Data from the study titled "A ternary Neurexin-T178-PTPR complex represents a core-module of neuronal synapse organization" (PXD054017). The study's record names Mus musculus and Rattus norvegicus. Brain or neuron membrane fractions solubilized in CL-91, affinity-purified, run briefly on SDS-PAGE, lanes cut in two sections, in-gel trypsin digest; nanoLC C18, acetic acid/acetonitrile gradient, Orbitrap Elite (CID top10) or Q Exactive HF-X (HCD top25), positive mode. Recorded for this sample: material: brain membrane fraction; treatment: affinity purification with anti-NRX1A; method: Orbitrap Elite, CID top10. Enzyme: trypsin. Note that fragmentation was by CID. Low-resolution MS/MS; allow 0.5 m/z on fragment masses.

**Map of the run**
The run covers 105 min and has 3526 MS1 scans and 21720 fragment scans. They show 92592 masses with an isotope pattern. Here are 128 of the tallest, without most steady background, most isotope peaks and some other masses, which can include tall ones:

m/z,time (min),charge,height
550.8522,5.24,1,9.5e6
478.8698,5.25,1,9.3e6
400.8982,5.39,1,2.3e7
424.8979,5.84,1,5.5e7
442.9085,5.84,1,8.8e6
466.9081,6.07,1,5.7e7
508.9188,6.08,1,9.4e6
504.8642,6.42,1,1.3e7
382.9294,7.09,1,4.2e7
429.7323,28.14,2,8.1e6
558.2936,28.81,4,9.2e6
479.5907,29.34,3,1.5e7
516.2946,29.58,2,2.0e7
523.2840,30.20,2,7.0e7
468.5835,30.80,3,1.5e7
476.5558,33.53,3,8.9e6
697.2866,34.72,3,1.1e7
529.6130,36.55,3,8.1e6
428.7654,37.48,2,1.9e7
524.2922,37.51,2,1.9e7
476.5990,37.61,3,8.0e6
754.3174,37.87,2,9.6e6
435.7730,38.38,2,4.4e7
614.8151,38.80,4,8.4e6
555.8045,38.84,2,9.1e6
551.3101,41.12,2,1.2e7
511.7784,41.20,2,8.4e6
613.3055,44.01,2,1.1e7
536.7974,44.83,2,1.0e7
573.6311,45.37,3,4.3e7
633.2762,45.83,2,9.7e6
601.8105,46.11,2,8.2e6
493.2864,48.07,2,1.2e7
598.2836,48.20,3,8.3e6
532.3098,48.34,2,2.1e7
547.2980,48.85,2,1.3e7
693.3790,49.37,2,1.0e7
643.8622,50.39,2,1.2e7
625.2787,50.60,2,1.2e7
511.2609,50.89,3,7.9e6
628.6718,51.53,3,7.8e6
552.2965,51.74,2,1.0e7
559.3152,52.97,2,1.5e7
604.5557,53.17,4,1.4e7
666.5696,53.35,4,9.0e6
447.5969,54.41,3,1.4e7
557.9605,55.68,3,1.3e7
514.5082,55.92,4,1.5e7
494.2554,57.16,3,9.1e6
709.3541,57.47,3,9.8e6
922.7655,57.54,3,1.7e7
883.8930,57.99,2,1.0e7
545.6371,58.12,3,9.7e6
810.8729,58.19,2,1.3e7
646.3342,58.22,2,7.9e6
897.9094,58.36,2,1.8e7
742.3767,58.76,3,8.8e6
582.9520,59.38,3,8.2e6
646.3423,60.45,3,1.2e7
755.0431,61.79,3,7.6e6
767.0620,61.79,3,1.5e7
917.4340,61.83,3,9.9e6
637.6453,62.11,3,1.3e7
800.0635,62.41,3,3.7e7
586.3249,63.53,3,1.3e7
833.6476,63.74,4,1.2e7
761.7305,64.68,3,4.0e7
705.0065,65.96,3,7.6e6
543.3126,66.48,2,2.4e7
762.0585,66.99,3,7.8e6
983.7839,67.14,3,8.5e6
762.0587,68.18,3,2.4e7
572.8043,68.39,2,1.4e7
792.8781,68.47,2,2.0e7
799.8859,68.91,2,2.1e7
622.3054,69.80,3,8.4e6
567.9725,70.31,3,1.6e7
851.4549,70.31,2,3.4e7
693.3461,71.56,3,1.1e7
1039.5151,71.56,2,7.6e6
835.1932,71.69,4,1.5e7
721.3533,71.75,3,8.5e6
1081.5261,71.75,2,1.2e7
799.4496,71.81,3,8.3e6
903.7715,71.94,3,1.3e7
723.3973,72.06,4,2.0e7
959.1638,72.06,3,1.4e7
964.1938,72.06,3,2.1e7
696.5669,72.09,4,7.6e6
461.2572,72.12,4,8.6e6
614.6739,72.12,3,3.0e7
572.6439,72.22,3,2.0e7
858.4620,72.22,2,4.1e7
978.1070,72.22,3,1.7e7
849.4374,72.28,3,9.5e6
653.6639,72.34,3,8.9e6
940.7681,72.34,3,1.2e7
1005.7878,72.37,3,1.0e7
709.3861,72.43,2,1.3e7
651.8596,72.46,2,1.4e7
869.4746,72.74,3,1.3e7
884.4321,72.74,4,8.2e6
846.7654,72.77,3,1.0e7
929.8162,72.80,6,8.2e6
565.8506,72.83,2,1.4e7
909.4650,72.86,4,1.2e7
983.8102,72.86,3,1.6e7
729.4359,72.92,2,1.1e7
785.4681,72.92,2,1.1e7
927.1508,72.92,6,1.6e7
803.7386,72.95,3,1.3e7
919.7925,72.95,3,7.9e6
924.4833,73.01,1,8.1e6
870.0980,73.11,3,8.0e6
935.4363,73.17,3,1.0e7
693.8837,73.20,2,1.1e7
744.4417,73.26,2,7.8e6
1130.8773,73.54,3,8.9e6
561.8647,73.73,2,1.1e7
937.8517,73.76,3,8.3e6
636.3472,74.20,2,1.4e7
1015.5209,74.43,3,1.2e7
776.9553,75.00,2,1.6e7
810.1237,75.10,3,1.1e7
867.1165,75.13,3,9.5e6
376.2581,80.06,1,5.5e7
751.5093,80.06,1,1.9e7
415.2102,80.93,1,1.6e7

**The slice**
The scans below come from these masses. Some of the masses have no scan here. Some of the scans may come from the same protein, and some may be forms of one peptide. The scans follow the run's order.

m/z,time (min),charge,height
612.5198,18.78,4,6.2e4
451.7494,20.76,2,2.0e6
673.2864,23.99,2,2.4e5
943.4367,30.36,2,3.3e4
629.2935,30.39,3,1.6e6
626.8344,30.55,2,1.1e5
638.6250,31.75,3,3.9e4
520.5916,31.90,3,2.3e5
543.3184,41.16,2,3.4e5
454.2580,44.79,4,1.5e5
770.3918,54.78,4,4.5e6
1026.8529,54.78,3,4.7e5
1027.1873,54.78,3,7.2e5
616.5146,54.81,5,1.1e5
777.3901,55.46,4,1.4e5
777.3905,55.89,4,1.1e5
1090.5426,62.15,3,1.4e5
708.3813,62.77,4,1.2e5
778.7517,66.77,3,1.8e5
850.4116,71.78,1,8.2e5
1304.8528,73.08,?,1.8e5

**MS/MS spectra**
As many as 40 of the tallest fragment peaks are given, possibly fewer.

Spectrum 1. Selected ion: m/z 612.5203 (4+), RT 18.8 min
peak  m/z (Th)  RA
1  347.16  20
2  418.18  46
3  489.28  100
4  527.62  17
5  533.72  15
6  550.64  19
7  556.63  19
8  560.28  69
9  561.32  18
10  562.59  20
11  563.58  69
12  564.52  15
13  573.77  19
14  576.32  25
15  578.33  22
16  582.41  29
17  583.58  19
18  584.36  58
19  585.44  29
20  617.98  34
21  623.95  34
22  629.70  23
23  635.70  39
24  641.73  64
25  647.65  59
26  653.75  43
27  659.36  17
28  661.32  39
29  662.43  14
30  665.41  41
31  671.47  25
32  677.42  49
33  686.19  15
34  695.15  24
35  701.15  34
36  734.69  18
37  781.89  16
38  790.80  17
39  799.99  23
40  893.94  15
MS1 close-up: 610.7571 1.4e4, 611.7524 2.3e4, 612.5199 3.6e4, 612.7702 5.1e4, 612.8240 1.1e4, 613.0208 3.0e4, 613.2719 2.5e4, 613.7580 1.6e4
Proposed peptide: no confident match

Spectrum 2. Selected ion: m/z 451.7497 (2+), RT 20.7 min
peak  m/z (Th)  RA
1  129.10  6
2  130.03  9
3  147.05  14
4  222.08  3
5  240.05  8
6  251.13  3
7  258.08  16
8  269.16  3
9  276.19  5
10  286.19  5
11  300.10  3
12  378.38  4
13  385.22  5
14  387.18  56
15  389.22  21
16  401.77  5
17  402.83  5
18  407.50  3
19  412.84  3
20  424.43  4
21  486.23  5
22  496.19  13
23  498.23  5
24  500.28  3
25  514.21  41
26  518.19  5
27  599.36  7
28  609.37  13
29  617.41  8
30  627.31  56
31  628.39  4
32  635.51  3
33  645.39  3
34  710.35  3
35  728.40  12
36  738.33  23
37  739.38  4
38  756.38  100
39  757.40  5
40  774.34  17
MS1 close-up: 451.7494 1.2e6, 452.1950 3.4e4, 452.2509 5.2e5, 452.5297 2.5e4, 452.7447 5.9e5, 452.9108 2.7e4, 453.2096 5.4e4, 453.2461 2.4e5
Proposed peptide: ERVELEK
Reliability: firm
Could also be: none
Assigned peaks: y(1)-H2O at 129.10, y(1)-NH3 at 130.03, y(1) at 147.05, a(2) or y(2)-H2O at 258.08, b(2)-NH3 at 269.16, y(2) at 276.19, b(2) at 286.19, b(3) at 385.22, y(6)²⁺ at 387.18, y(3) at 389.22, a(4) at 486.23, b(4)-H2O at 496.19, y(4)-H2O at 500.28, b(4) at 514.21, y(4) at 518.19, b(5)-H2O at 609.37, y(5) at 617.41, b(5) at 627.31, b(5) 13C at 628.39, a(6) at 728.40, b(6)-H2O at 738.33, b(6) at 756.38, b(6) 13C at 757.40

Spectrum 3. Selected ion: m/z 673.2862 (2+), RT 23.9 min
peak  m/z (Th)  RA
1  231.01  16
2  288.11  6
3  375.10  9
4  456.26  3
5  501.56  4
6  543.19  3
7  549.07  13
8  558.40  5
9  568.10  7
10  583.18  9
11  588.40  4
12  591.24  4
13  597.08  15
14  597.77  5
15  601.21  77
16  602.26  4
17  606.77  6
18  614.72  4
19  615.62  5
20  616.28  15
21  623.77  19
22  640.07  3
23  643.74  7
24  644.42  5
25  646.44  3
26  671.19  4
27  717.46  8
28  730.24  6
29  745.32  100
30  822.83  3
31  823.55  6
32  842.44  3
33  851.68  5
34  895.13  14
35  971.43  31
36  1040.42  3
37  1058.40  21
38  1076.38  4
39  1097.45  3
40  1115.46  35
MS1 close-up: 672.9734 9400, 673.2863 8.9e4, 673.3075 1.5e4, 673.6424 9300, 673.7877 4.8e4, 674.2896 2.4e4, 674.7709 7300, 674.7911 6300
Proposed peptide: LRDAC(+57.02)EPESGPD
Reliability: firm
Could also be: none
Assigned peaks: y(2) at 231.01, y(3) at 288.11, y(4) at 375.10, b(4) at 456.26, y(6)-H2O at 583.18, a(5) at 588.40, y(6) at 601.21, y(6) 13C at 602.26, b(11)²⁺ at 606.77, b(5) at 616.28, y(7) at 730.24, b(6) at 745.32, b(7) at 842.44, b(8) at 971.43, b(9)-H2O at 1040.42, b(9) at 1058.40, y(10) at 1076.38, b(10)-H2O at 1097.45, b(10) at 1115.46

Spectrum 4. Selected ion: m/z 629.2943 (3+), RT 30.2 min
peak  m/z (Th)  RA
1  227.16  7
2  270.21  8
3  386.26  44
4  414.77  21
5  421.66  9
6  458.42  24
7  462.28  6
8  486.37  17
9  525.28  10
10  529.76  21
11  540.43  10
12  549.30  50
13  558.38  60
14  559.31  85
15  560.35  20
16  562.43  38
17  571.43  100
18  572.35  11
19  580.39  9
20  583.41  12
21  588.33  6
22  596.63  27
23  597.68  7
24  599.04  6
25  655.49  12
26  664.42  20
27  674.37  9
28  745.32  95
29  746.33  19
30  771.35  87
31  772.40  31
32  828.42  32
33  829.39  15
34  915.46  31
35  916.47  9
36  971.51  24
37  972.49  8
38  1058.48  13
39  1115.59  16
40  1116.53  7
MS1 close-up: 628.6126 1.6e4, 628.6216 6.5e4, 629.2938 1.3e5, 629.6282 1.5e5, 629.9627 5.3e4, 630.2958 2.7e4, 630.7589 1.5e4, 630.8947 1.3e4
Against scan 3, the neutral mass is about 540.30 Da heavier. Shared peaks include scan 3's b(6), b(8), b(9) and b(10). Shifted by that mass: that scan's y(2) to 771.35 (y(7) here), y(3) to 828.42 (y(8) here), y(4) to 915.46 (y(9) here).
Proposed peptide: LRDAC(+57.02)EPESGPDPSTVR
Reliability: firm
Could also be: none
Assigned peaks: b(2) at 270.21, y(7)²⁺ at 386.26, y(8)²⁺ at 414.77, b(7)²⁺ at 421.66, y(9)²⁺ at 458.42, y(4) at 462.28, b(8)²⁺ at 486.37, b(9)²⁺ at 529.76, b(10)-H2O²⁺ at 549.30, b(10)²⁺ at 558.38, y(5) at 559.31, y(5) 13C at 560.35, y(11)-H2O²⁺ at 562.43, y(11)²⁺ at 571.43, a(5) at 588.33, b(12)-H2O²⁺ at 655.49, b(12)²⁺ at 664.42, y(6) at 674.37, b(6) at 745.32, b(6) 13C at 746.33, y(7) at 771.35, y(7) 13C at 772.40, y(8) at 828.42, y(8) 13C at 829.39, y(9) at 915.46, y(9) 13C at 916.47, b(8) at 971.51, b(8) 13C at 972.49, b(9) at 1058.48, b(10) at 1115.59, b(10) 13C at 1116.53

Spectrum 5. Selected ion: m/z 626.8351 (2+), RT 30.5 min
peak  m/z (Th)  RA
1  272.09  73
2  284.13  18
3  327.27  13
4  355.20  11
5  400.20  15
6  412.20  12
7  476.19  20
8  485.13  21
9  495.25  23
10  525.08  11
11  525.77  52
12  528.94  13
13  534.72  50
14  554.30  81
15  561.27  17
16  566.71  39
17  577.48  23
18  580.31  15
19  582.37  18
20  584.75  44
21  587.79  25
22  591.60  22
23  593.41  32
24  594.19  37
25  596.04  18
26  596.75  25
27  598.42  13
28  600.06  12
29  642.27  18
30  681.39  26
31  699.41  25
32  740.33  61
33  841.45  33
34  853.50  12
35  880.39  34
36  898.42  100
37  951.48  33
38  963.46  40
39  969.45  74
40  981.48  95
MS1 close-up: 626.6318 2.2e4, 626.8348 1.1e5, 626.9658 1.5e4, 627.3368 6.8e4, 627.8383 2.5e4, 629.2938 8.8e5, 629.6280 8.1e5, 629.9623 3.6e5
Proposed peptide: IAVAGTEGPGQPR
Reliability: firm
Could also be: none
Assigned peaks: y(2) at 272.09, b(3) at 284.13, a(4) at 327.27, b(4) at 355.20, y(3) at 400.20, b(5) at 412.20, y(10)²⁺ at 485.13, b(6)-H2O at 495.25, y(11)²⁺ at 534.72, y(5) at 554.30, b(7) at 642.27, b(8)-H2O at 681.39, b(8) at 699.41, y(7) at 740.33, y(8) at 841.45, b(10) at 853.50, y(9) at 898.42, b(11)-H2O at 963.46, y(10) at 969.45, b(11) at 981.48

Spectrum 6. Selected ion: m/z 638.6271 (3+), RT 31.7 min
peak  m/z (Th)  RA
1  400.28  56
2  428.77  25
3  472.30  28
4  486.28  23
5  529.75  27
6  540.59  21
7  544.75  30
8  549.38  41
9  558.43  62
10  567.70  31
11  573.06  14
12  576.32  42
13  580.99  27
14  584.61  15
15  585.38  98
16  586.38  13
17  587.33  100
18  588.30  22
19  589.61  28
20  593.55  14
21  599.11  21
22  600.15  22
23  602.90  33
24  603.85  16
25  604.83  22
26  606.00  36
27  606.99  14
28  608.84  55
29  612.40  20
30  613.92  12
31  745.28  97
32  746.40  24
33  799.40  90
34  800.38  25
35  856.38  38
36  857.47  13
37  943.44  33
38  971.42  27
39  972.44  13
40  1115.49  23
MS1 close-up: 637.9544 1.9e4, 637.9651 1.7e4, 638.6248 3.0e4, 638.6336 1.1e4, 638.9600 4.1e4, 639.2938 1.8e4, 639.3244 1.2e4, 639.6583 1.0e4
Proposed peptide: LRDAC(+57.02)EPESGPDPS(+27.99)TVR
Reliability: speculative
Could also be: LRDAC(+57.02)EPESGPDPST(+27.99)VR [speculative]
Assigned peaks (best match): y(7)²⁺ at 400.28, y(8)²⁺ at 428.77, y(9)²⁺ or y(4)-H2O at 472.30, b(8)²⁺ at 486.28, b(9)²⁺ at 529.75, b(10)-H2O²⁺ at 549.38, b(10)²⁺ at 558.43, y(11)²⁺ at 585.38, y(5) at 587.33, b(6) at 745.28, b(6) 13C at 746.40, y(7) at 799.40, y(7) 13C at 800.38, y(8) at 856.38, y(8) 13C at 857.47, y(9) at 943.44, b(8) at 971.42, b(8) 13C at 972.44, b(10) at 1115.49

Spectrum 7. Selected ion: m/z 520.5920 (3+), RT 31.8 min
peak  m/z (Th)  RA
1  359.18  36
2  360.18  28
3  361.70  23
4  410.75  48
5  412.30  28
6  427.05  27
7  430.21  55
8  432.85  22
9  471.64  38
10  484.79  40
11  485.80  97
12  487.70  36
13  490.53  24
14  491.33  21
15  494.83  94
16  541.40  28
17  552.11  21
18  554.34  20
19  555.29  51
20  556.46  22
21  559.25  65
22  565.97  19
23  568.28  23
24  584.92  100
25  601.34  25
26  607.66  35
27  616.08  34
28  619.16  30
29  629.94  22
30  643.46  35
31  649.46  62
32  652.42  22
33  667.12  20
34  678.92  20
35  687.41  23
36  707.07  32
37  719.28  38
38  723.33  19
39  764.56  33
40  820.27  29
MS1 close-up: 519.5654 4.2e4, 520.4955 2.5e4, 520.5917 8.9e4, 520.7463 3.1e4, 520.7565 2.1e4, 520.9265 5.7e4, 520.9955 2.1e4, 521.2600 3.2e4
Proposed peptide: QKAPFPATC(+57.02)EAPSR
Reliability: firm
Could also be: none
Assigned peaks: y(3) at 359.18, b(7)-H2O²⁺ at 361.70, y(7)²⁺ at 410.75, y(4) at 430.21, y(9)²⁺ at 494.83, b(5)-H2O at 554.34, y(5) at 559.25, b(10)²⁺ at 565.97, y(10)²⁺ at 568.28, b(11)²⁺ at 601.34, y(12)²⁺ at 652.42, y(6) at 719.28, y(7) at 820.27

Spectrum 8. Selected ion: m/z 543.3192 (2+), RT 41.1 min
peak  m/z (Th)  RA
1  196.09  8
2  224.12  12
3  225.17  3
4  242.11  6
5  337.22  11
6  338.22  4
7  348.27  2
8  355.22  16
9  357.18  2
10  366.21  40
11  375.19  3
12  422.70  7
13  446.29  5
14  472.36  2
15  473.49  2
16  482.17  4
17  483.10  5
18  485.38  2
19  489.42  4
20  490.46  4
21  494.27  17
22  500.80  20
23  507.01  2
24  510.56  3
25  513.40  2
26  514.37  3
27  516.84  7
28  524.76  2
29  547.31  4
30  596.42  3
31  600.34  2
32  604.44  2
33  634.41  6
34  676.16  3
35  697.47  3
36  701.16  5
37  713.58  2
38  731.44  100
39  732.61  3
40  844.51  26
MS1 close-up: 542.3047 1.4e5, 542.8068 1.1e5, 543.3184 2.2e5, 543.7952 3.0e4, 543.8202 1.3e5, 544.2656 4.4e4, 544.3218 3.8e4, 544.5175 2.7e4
Proposed peptide: QLLPSTATVR
Reliability: firm
Could also be: none
Assigned peaks: b(2)-H2O at 224.12, b(2) at 242.11, b(3)-H2O at 337.22, b(3) at 355.22, y(7)²⁺ at 366.21, y(3) at 375.19, y(4) at 446.29, y(5) at 547.31, y(6) at 634.41, y(7) at 731.44, y(7) 13C at 732.61, y(8) at 844.51

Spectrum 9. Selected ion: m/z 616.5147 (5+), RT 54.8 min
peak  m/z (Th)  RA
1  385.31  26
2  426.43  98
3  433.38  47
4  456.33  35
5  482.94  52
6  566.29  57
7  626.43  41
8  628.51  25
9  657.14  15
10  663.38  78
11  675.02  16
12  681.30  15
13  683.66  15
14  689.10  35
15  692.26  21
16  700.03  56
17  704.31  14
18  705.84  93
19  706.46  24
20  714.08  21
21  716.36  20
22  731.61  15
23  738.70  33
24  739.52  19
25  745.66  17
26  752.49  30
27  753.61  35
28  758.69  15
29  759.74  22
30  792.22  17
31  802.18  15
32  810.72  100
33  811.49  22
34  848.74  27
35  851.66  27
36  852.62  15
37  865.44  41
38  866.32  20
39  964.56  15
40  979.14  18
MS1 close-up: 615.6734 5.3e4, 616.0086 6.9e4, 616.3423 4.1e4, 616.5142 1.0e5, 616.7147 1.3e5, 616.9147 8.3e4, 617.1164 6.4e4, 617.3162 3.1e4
Proposed peptide: HGSGSGGPDLVQYQPQHGPGLSAPQGLAPLR
Reliability: good
Could also be: none
Assigned peaks: y(3) at 385.31, y(8)²⁺ or b(5) at 426.43, b(10)²⁺ at 433.38, y(4) at 456.33, b(11)²⁺ at 482.94, y(17)³⁺ at 566.29, y(6) at 626.43, b(13)²⁺ at 628.51, y(19)³⁺ at 663.38, y(20)³⁺ at 705.84, b(9) at 752.49, y(17)²⁺ at 848.74, y(8) at 851.66, y(8) 13C at 852.62, b(10) at 865.44, b(10) 13C at 866.32, b(11) at 964.56, b(20)²⁺ at 979.14

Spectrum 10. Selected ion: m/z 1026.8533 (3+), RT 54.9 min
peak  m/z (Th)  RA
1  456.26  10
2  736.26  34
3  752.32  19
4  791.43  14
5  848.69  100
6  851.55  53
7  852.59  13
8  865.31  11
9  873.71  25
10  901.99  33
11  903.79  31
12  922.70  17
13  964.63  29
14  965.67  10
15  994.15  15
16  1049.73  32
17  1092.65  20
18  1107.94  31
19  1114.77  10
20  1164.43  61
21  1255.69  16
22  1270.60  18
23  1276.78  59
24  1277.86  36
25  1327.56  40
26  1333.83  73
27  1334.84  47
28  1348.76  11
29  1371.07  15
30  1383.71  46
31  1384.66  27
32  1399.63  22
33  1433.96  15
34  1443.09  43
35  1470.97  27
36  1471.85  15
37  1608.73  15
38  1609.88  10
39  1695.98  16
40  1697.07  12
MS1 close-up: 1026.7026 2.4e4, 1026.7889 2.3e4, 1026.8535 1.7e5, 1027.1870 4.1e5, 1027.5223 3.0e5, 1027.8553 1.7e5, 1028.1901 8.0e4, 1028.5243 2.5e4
Same neutral mass as scan 9, in a different charge state and at about the same time. The peaks in common include that scan's b(9), b(10), b(11), y(4), y(8) and y(17)²⁺.
Proposed peptide: HGSGSGGPDLVQYQPQHGPGLSAPQGLAPLR
Reliability: firm
Could also be: none
Assigned peaks: y(4) at 456.26, y(15)²⁺ at 736.26, b(9) at 752.32, y(17)²⁺ at 848.69, y(8) at 851.55, y(8) 13C at 852.59, b(10) at 865.31, b(17)²⁺ at 873.71, b(18)²⁺ at 901.99, y(9) at 922.70, b(11) at 964.63, b(11) 13C at 965.67, y(19)²⁺ at 994.15, b(12) at 1092.65, y(21)²⁺ at 1107.94, b(23)²⁺ at 1114.77, y(22)²⁺ at 1164.43, b(13) or b(26)²⁺ at 1255.69, y(24)²⁺ at 1270.60, y(13) at 1276.78, y(13) 13C at 1277.86, y(26)²⁺ at 1327.56, y(14) at 1333.83, y(14) 13C at 1334.84, y(27)²⁺ at 1371.07, b(14) at 1383.71, b(14) 13C at 1384.66, y(28)²⁺ at 1399.63, y(29)-H2O²⁺ at 1433.96, y(29)²⁺ at 1443.09, y(15) at 1470.97, y(15) 13C at 1471.85, b(16) at 1608.73, b(16) 13C at 1609.88, y(17) at 1695.98, y(17) 13C at 1697.07

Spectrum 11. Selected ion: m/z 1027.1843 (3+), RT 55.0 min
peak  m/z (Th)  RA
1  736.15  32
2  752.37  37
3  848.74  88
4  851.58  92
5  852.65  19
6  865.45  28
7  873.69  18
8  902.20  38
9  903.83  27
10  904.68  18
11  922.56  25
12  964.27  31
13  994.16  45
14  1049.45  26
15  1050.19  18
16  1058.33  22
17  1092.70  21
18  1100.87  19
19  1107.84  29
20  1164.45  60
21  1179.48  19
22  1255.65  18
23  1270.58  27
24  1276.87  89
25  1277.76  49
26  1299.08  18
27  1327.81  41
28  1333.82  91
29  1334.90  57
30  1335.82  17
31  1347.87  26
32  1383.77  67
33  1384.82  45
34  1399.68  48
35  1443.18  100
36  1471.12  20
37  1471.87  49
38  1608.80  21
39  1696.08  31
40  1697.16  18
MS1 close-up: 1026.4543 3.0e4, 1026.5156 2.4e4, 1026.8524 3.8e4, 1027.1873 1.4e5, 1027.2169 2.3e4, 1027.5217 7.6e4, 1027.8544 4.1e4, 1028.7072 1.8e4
Proposed peptide: HGSGSGGPDLVQYQ(+0.98)PQHGPGLSAPQGLAPLR
Reliability: speculative
Could also be: HGSGSGGPDLVQYQPQ(+0.98)HGPGLSAPQGLAPLR [speculative]; HGSGSGGPDLVQYQPQHGPGLSAPQGLAPLR via the M+1 peak [speculative]; HGSGSGGPDLVQ(+0.98)YQPQHGPGLSAPQGLAPLR [speculative]
Assigned peaks (best match): y(15)²⁺ at 736.15, b(9) at 752.37, y(17)²⁺ at 848.74, y(8) at 851.58, y(8) 13C at 852.65, b(10) at 865.45, y(9) at 922.56, b(12) at 1092.70, y(22)²⁺ at 1164.45, b(13) at 1255.65, y(24)²⁺ at 1270.58, y(13) at 1276.87, y(13) 13C at 1277.76, y(25)²⁺ at 1299.08, y(26)²⁺ at 1327.81, y(14) at 1333.82, y(14) 13C at 1334.90, y(28)²⁺ at 1399.68, y(29)²⁺ at 1443.18, y(30)²⁺ at 1471.87, y(17) at 1696.08, y(17) 13C at 1697.16

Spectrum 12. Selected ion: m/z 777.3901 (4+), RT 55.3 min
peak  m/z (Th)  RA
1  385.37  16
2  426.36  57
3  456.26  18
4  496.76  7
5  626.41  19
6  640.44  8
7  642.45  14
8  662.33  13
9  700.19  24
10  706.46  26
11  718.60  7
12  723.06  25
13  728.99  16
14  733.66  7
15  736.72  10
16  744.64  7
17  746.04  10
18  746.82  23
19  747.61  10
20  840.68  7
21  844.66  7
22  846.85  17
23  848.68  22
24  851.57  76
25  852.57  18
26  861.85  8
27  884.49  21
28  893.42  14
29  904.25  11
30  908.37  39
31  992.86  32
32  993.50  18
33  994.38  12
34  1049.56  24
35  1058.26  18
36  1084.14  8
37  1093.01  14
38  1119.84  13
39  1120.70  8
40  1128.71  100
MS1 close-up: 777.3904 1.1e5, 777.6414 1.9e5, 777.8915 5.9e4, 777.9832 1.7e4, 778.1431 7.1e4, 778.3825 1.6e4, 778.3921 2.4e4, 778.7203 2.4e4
Proposed peptide: (+27.99)-HGSGSGGPDLVQYQPQHGPGLSAPQGLAPLR
Reliability: speculative
Could also be: HGS(+27.99)GSGGPDLVQYQPQHGPGLSAPQGLAPLR [speculative]; HGSGS(+27.99)GGPDLVQYQPQHGPGLSAPQGLAPLR [speculative]
Assigned peaks (best match): y(3) at 385.37, y(8)²⁺ at 426.36, y(4) at 456.26, b(11)²⁺ at 496.76, y(6) at 626.41, b(13)²⁺ at 642.45, b(14)²⁺ at 706.46, b(15)-H2O²⁺ at 746.04, y(17)²⁺ at 848.68, y(8) at 851.57, y(8) 13C at 852.57, b(10) at 893.42, b(28)³⁺ at 908.37, b(20)²⁺ at 992.86, y(20)²⁺ at 1058.26, b(22)-H2O²⁺ at 1084.14, b(22)²⁺ at 1093.01, b(23)²⁺ at 1128.71

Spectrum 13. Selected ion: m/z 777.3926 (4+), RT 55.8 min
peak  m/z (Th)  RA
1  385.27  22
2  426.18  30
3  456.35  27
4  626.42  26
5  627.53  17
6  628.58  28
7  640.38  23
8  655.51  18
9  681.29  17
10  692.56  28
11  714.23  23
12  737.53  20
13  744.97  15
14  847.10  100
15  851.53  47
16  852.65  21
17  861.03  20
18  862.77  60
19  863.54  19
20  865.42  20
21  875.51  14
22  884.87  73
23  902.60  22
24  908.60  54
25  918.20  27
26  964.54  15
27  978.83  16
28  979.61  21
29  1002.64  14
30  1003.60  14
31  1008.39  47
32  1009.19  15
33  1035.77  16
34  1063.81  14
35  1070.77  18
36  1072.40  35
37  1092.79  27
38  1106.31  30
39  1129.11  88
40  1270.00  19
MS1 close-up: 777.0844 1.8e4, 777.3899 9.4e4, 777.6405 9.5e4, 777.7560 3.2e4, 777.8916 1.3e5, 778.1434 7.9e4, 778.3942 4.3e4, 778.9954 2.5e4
Against scan 10, the neutral mass is about 28.00 Da heavier. The peaks in common include scan 10's b(10), b(11), y(4) and y(8). Shifted by that mass, divided by the ion's charge: scan 10's y(17)²⁺ to 862.77, y(19)²⁺ to 1008.39.
Proposed peptide: HGSGSGGPDLVQYQPQHGPGLS(+27.99)APQGLAPLR
Reliability: fair
Could also be: none
Assigned peaks: y(3) at 385.27, b(5) at 426.18, y(4) at 456.35, y(6) at 626.42, b(14)²⁺ at 692.56, y(7)-NH3 at 737.53, b(26)³⁺ at 847.10, y(8) at 851.53, y(8) 13C at 852.65, y(17)²⁺ at 862.77, b(10) at 865.42, y(25)³⁺ at 875.51, b(27)³⁺ at 884.87, b(28)³⁺ at 908.60, b(11) at 964.54, y(19)²⁺ at 1008.39, b(21)²⁺ at 1035.77, y(20)²⁺ at 1072.40, b(26)²⁺ at 1270.00

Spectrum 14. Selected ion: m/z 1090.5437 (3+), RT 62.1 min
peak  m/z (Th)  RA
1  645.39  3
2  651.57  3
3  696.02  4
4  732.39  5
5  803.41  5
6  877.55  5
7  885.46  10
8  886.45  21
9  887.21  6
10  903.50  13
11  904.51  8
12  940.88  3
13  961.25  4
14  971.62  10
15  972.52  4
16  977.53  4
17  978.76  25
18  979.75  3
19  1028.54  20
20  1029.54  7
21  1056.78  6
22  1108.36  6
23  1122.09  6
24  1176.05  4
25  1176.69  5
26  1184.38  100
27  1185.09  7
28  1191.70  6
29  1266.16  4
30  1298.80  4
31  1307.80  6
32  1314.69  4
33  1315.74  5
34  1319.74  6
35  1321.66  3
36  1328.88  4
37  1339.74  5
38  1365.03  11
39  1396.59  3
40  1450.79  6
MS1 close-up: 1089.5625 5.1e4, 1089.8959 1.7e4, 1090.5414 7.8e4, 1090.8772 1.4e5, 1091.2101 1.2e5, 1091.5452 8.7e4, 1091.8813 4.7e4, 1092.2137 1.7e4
Proposed peptide: SGLLGNPTYPEGQPSPGNLAQYGPAASQATAVR
Reliability: good
Could also be: none
Assigned peaks: y(6) at 645.39, y(14)²⁺ at 696.02, y(7) at 732.39, y(8) at 803.41, b(9)-H2O at 885.46, y(18)²⁺ or b(9)-NH3 at 886.45, b(9) at 903.50, b(9) 13C at 904.51, y(10) at 971.62, y(20)²⁺ at 978.76, y(11) at 1028.54, y(11) 13C at 1029.54, y(24)²⁺ at 1184.38, y(12) at 1191.70, b(13) at 1314.69, y(13) at 1319.74, y(27)²⁺ at 1365.03

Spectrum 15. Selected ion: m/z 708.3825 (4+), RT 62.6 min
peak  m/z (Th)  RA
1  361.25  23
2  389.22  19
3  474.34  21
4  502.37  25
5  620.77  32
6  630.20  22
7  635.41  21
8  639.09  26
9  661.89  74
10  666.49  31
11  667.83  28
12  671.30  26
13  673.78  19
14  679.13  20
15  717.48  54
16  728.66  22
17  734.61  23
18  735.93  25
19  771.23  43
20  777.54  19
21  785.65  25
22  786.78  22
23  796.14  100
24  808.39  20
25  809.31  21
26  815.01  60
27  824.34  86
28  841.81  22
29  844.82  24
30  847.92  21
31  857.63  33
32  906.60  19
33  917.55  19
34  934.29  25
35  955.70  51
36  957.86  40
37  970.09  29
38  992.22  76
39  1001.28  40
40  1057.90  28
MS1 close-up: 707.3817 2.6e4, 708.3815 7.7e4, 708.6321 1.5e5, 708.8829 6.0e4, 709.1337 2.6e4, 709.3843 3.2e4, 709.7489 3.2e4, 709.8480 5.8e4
Proposed peptide: KKPDPLEIGYQAHLPPESLSQLVS(+27.99)R
Reliability: fair
Could also be: KKPDPLEIGYQAHLPPESLS(+27.99)QLVSR [speculative]
Assigned peaks (best match): y(3) at 389.22, y(4) at 502.37, y(11)²⁺ at 620.77, y(5) at 630.20, b(11)²⁺ at 635.41, b(12)-H2O²⁺ or b(18)-H2O³⁺ at 661.89, b(18)³⁺ at 667.83, b(12)²⁺ at 671.30, y(6) at 717.48, b(20)³⁺ at 734.61, b(14)²⁺ at 796.14, b(7) at 808.39, b(22)³⁺ at 815.01, b(15)²⁺ at 844.82, b(23)³⁺ at 847.92, y(8) at 917.55, y(17)²⁺ at 955.70, b(17)²⁺ at 957.86, b(18)-H2O²⁺ at 992.22, b(18)²⁺ at 1001.28, b(19)²⁺ at 1057.90

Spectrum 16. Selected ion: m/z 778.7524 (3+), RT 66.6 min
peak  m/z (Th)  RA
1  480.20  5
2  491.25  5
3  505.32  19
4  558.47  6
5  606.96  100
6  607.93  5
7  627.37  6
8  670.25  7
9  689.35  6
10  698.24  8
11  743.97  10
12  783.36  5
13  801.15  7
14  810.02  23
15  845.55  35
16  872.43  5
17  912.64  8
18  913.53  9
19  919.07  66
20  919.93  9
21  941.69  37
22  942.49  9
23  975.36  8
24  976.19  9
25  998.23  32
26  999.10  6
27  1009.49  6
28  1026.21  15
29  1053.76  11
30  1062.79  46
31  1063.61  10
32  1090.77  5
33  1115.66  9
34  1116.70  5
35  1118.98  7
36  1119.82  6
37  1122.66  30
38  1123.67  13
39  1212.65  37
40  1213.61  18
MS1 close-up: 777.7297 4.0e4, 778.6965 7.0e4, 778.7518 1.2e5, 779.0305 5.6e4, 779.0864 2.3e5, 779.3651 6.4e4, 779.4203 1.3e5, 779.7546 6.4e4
Proposed peptide: PLEIGYQAHLPPESLSQLVSR
Reliability: firm
Could also be: none
Assigned peaks: b(9)²⁺ at 505.32, y(10)²⁺ at 558.47, y(11)²⁺ at 606.96, y(6) at 689.35, b(7)-H2O at 783.36, y(17)²⁺ at 941.69, y(18)²⁺ at 998.23, b(9) at 1009.49, y(19)-H2O²⁺ at 1053.76, y(19)²⁺ at 1062.79, y(10) at 1115.66, y(10) 13C at 1116.70, b(10) at 1122.66, b(10) 13C at 1123.67, y(11) at 1212.65, y(11) 13C at 1213.61

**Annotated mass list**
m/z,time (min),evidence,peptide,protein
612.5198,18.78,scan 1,unassigned,-
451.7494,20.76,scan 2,ERVELEK,Bsn
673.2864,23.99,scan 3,LRDAC(+57.02)EPESGPD,Bsn
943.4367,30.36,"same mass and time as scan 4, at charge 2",LRDAC(+57.02)EPESGPDPSTVR,Bsn
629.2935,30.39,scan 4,LRDAC(+57.02)EPESGPDPSTVR,Bsn
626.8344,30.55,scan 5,IAVAGTEGPGQPR,Bsn
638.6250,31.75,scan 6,LRDAC(+57.02)EPESGPDPS(+27.99)TVR (only a guess),"Bsn, if the peptide is right"
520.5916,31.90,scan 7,QKAPFPATC(+57.02)EAPSR,Bsn
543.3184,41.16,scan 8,QLLPSTATVR,Bsn
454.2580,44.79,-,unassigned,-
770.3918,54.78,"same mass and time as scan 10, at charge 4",HGSGSGGPDLVQYQPQHGPGLSAPQGLAPLR,Bsn
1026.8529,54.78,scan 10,HGSGSGGPDLVQYQPQHGPGLSAPQGLAPLR,Bsn
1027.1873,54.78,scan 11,HGSGSGGPDLVQYQ(+0.98)PQHGPGLSAPQGLAPLR (modification uncertain),Bsn
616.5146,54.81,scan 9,HGSGSGGPDLVQYQPQHGPGLSAPQGLAPLR,Bsn
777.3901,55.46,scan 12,(+27.99)-HGSGSGGPDLVQYQPQHGPGLSAPQGLAPLR (only a guess),"Bsn, if the peptide is right"
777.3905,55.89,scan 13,HGSGSGGPDLVQYQPQHGPGLS(+27.99)APQGLAPLR (uncertain),"Bsn, if the peptide is right"
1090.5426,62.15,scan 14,SGLLGNPTYPEGQPSPGNLAQYGPAASQATAVR,Bsn
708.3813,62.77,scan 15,KKPDPLEIGYQAHLPPESLSQLVS(+27.99)R (site uncertain),Bsn
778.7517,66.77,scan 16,PLEIGYQAHLPPESLSQLVSR,Bsn
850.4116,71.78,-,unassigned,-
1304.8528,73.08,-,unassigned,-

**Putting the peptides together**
- Scans 2, 3, 4, 5, 7, 8, 9, 10, 11, 14, 15 and 16: 10 peptides of Protein bassoon (Bsn, O88737). These scans cover residues 2120-2193, 2386-2392, 2481-2494, 2519-2531, 2570-2586 and 2770-2794 of its 3942 residues. Scans 6, 12 and 13 may belong here too.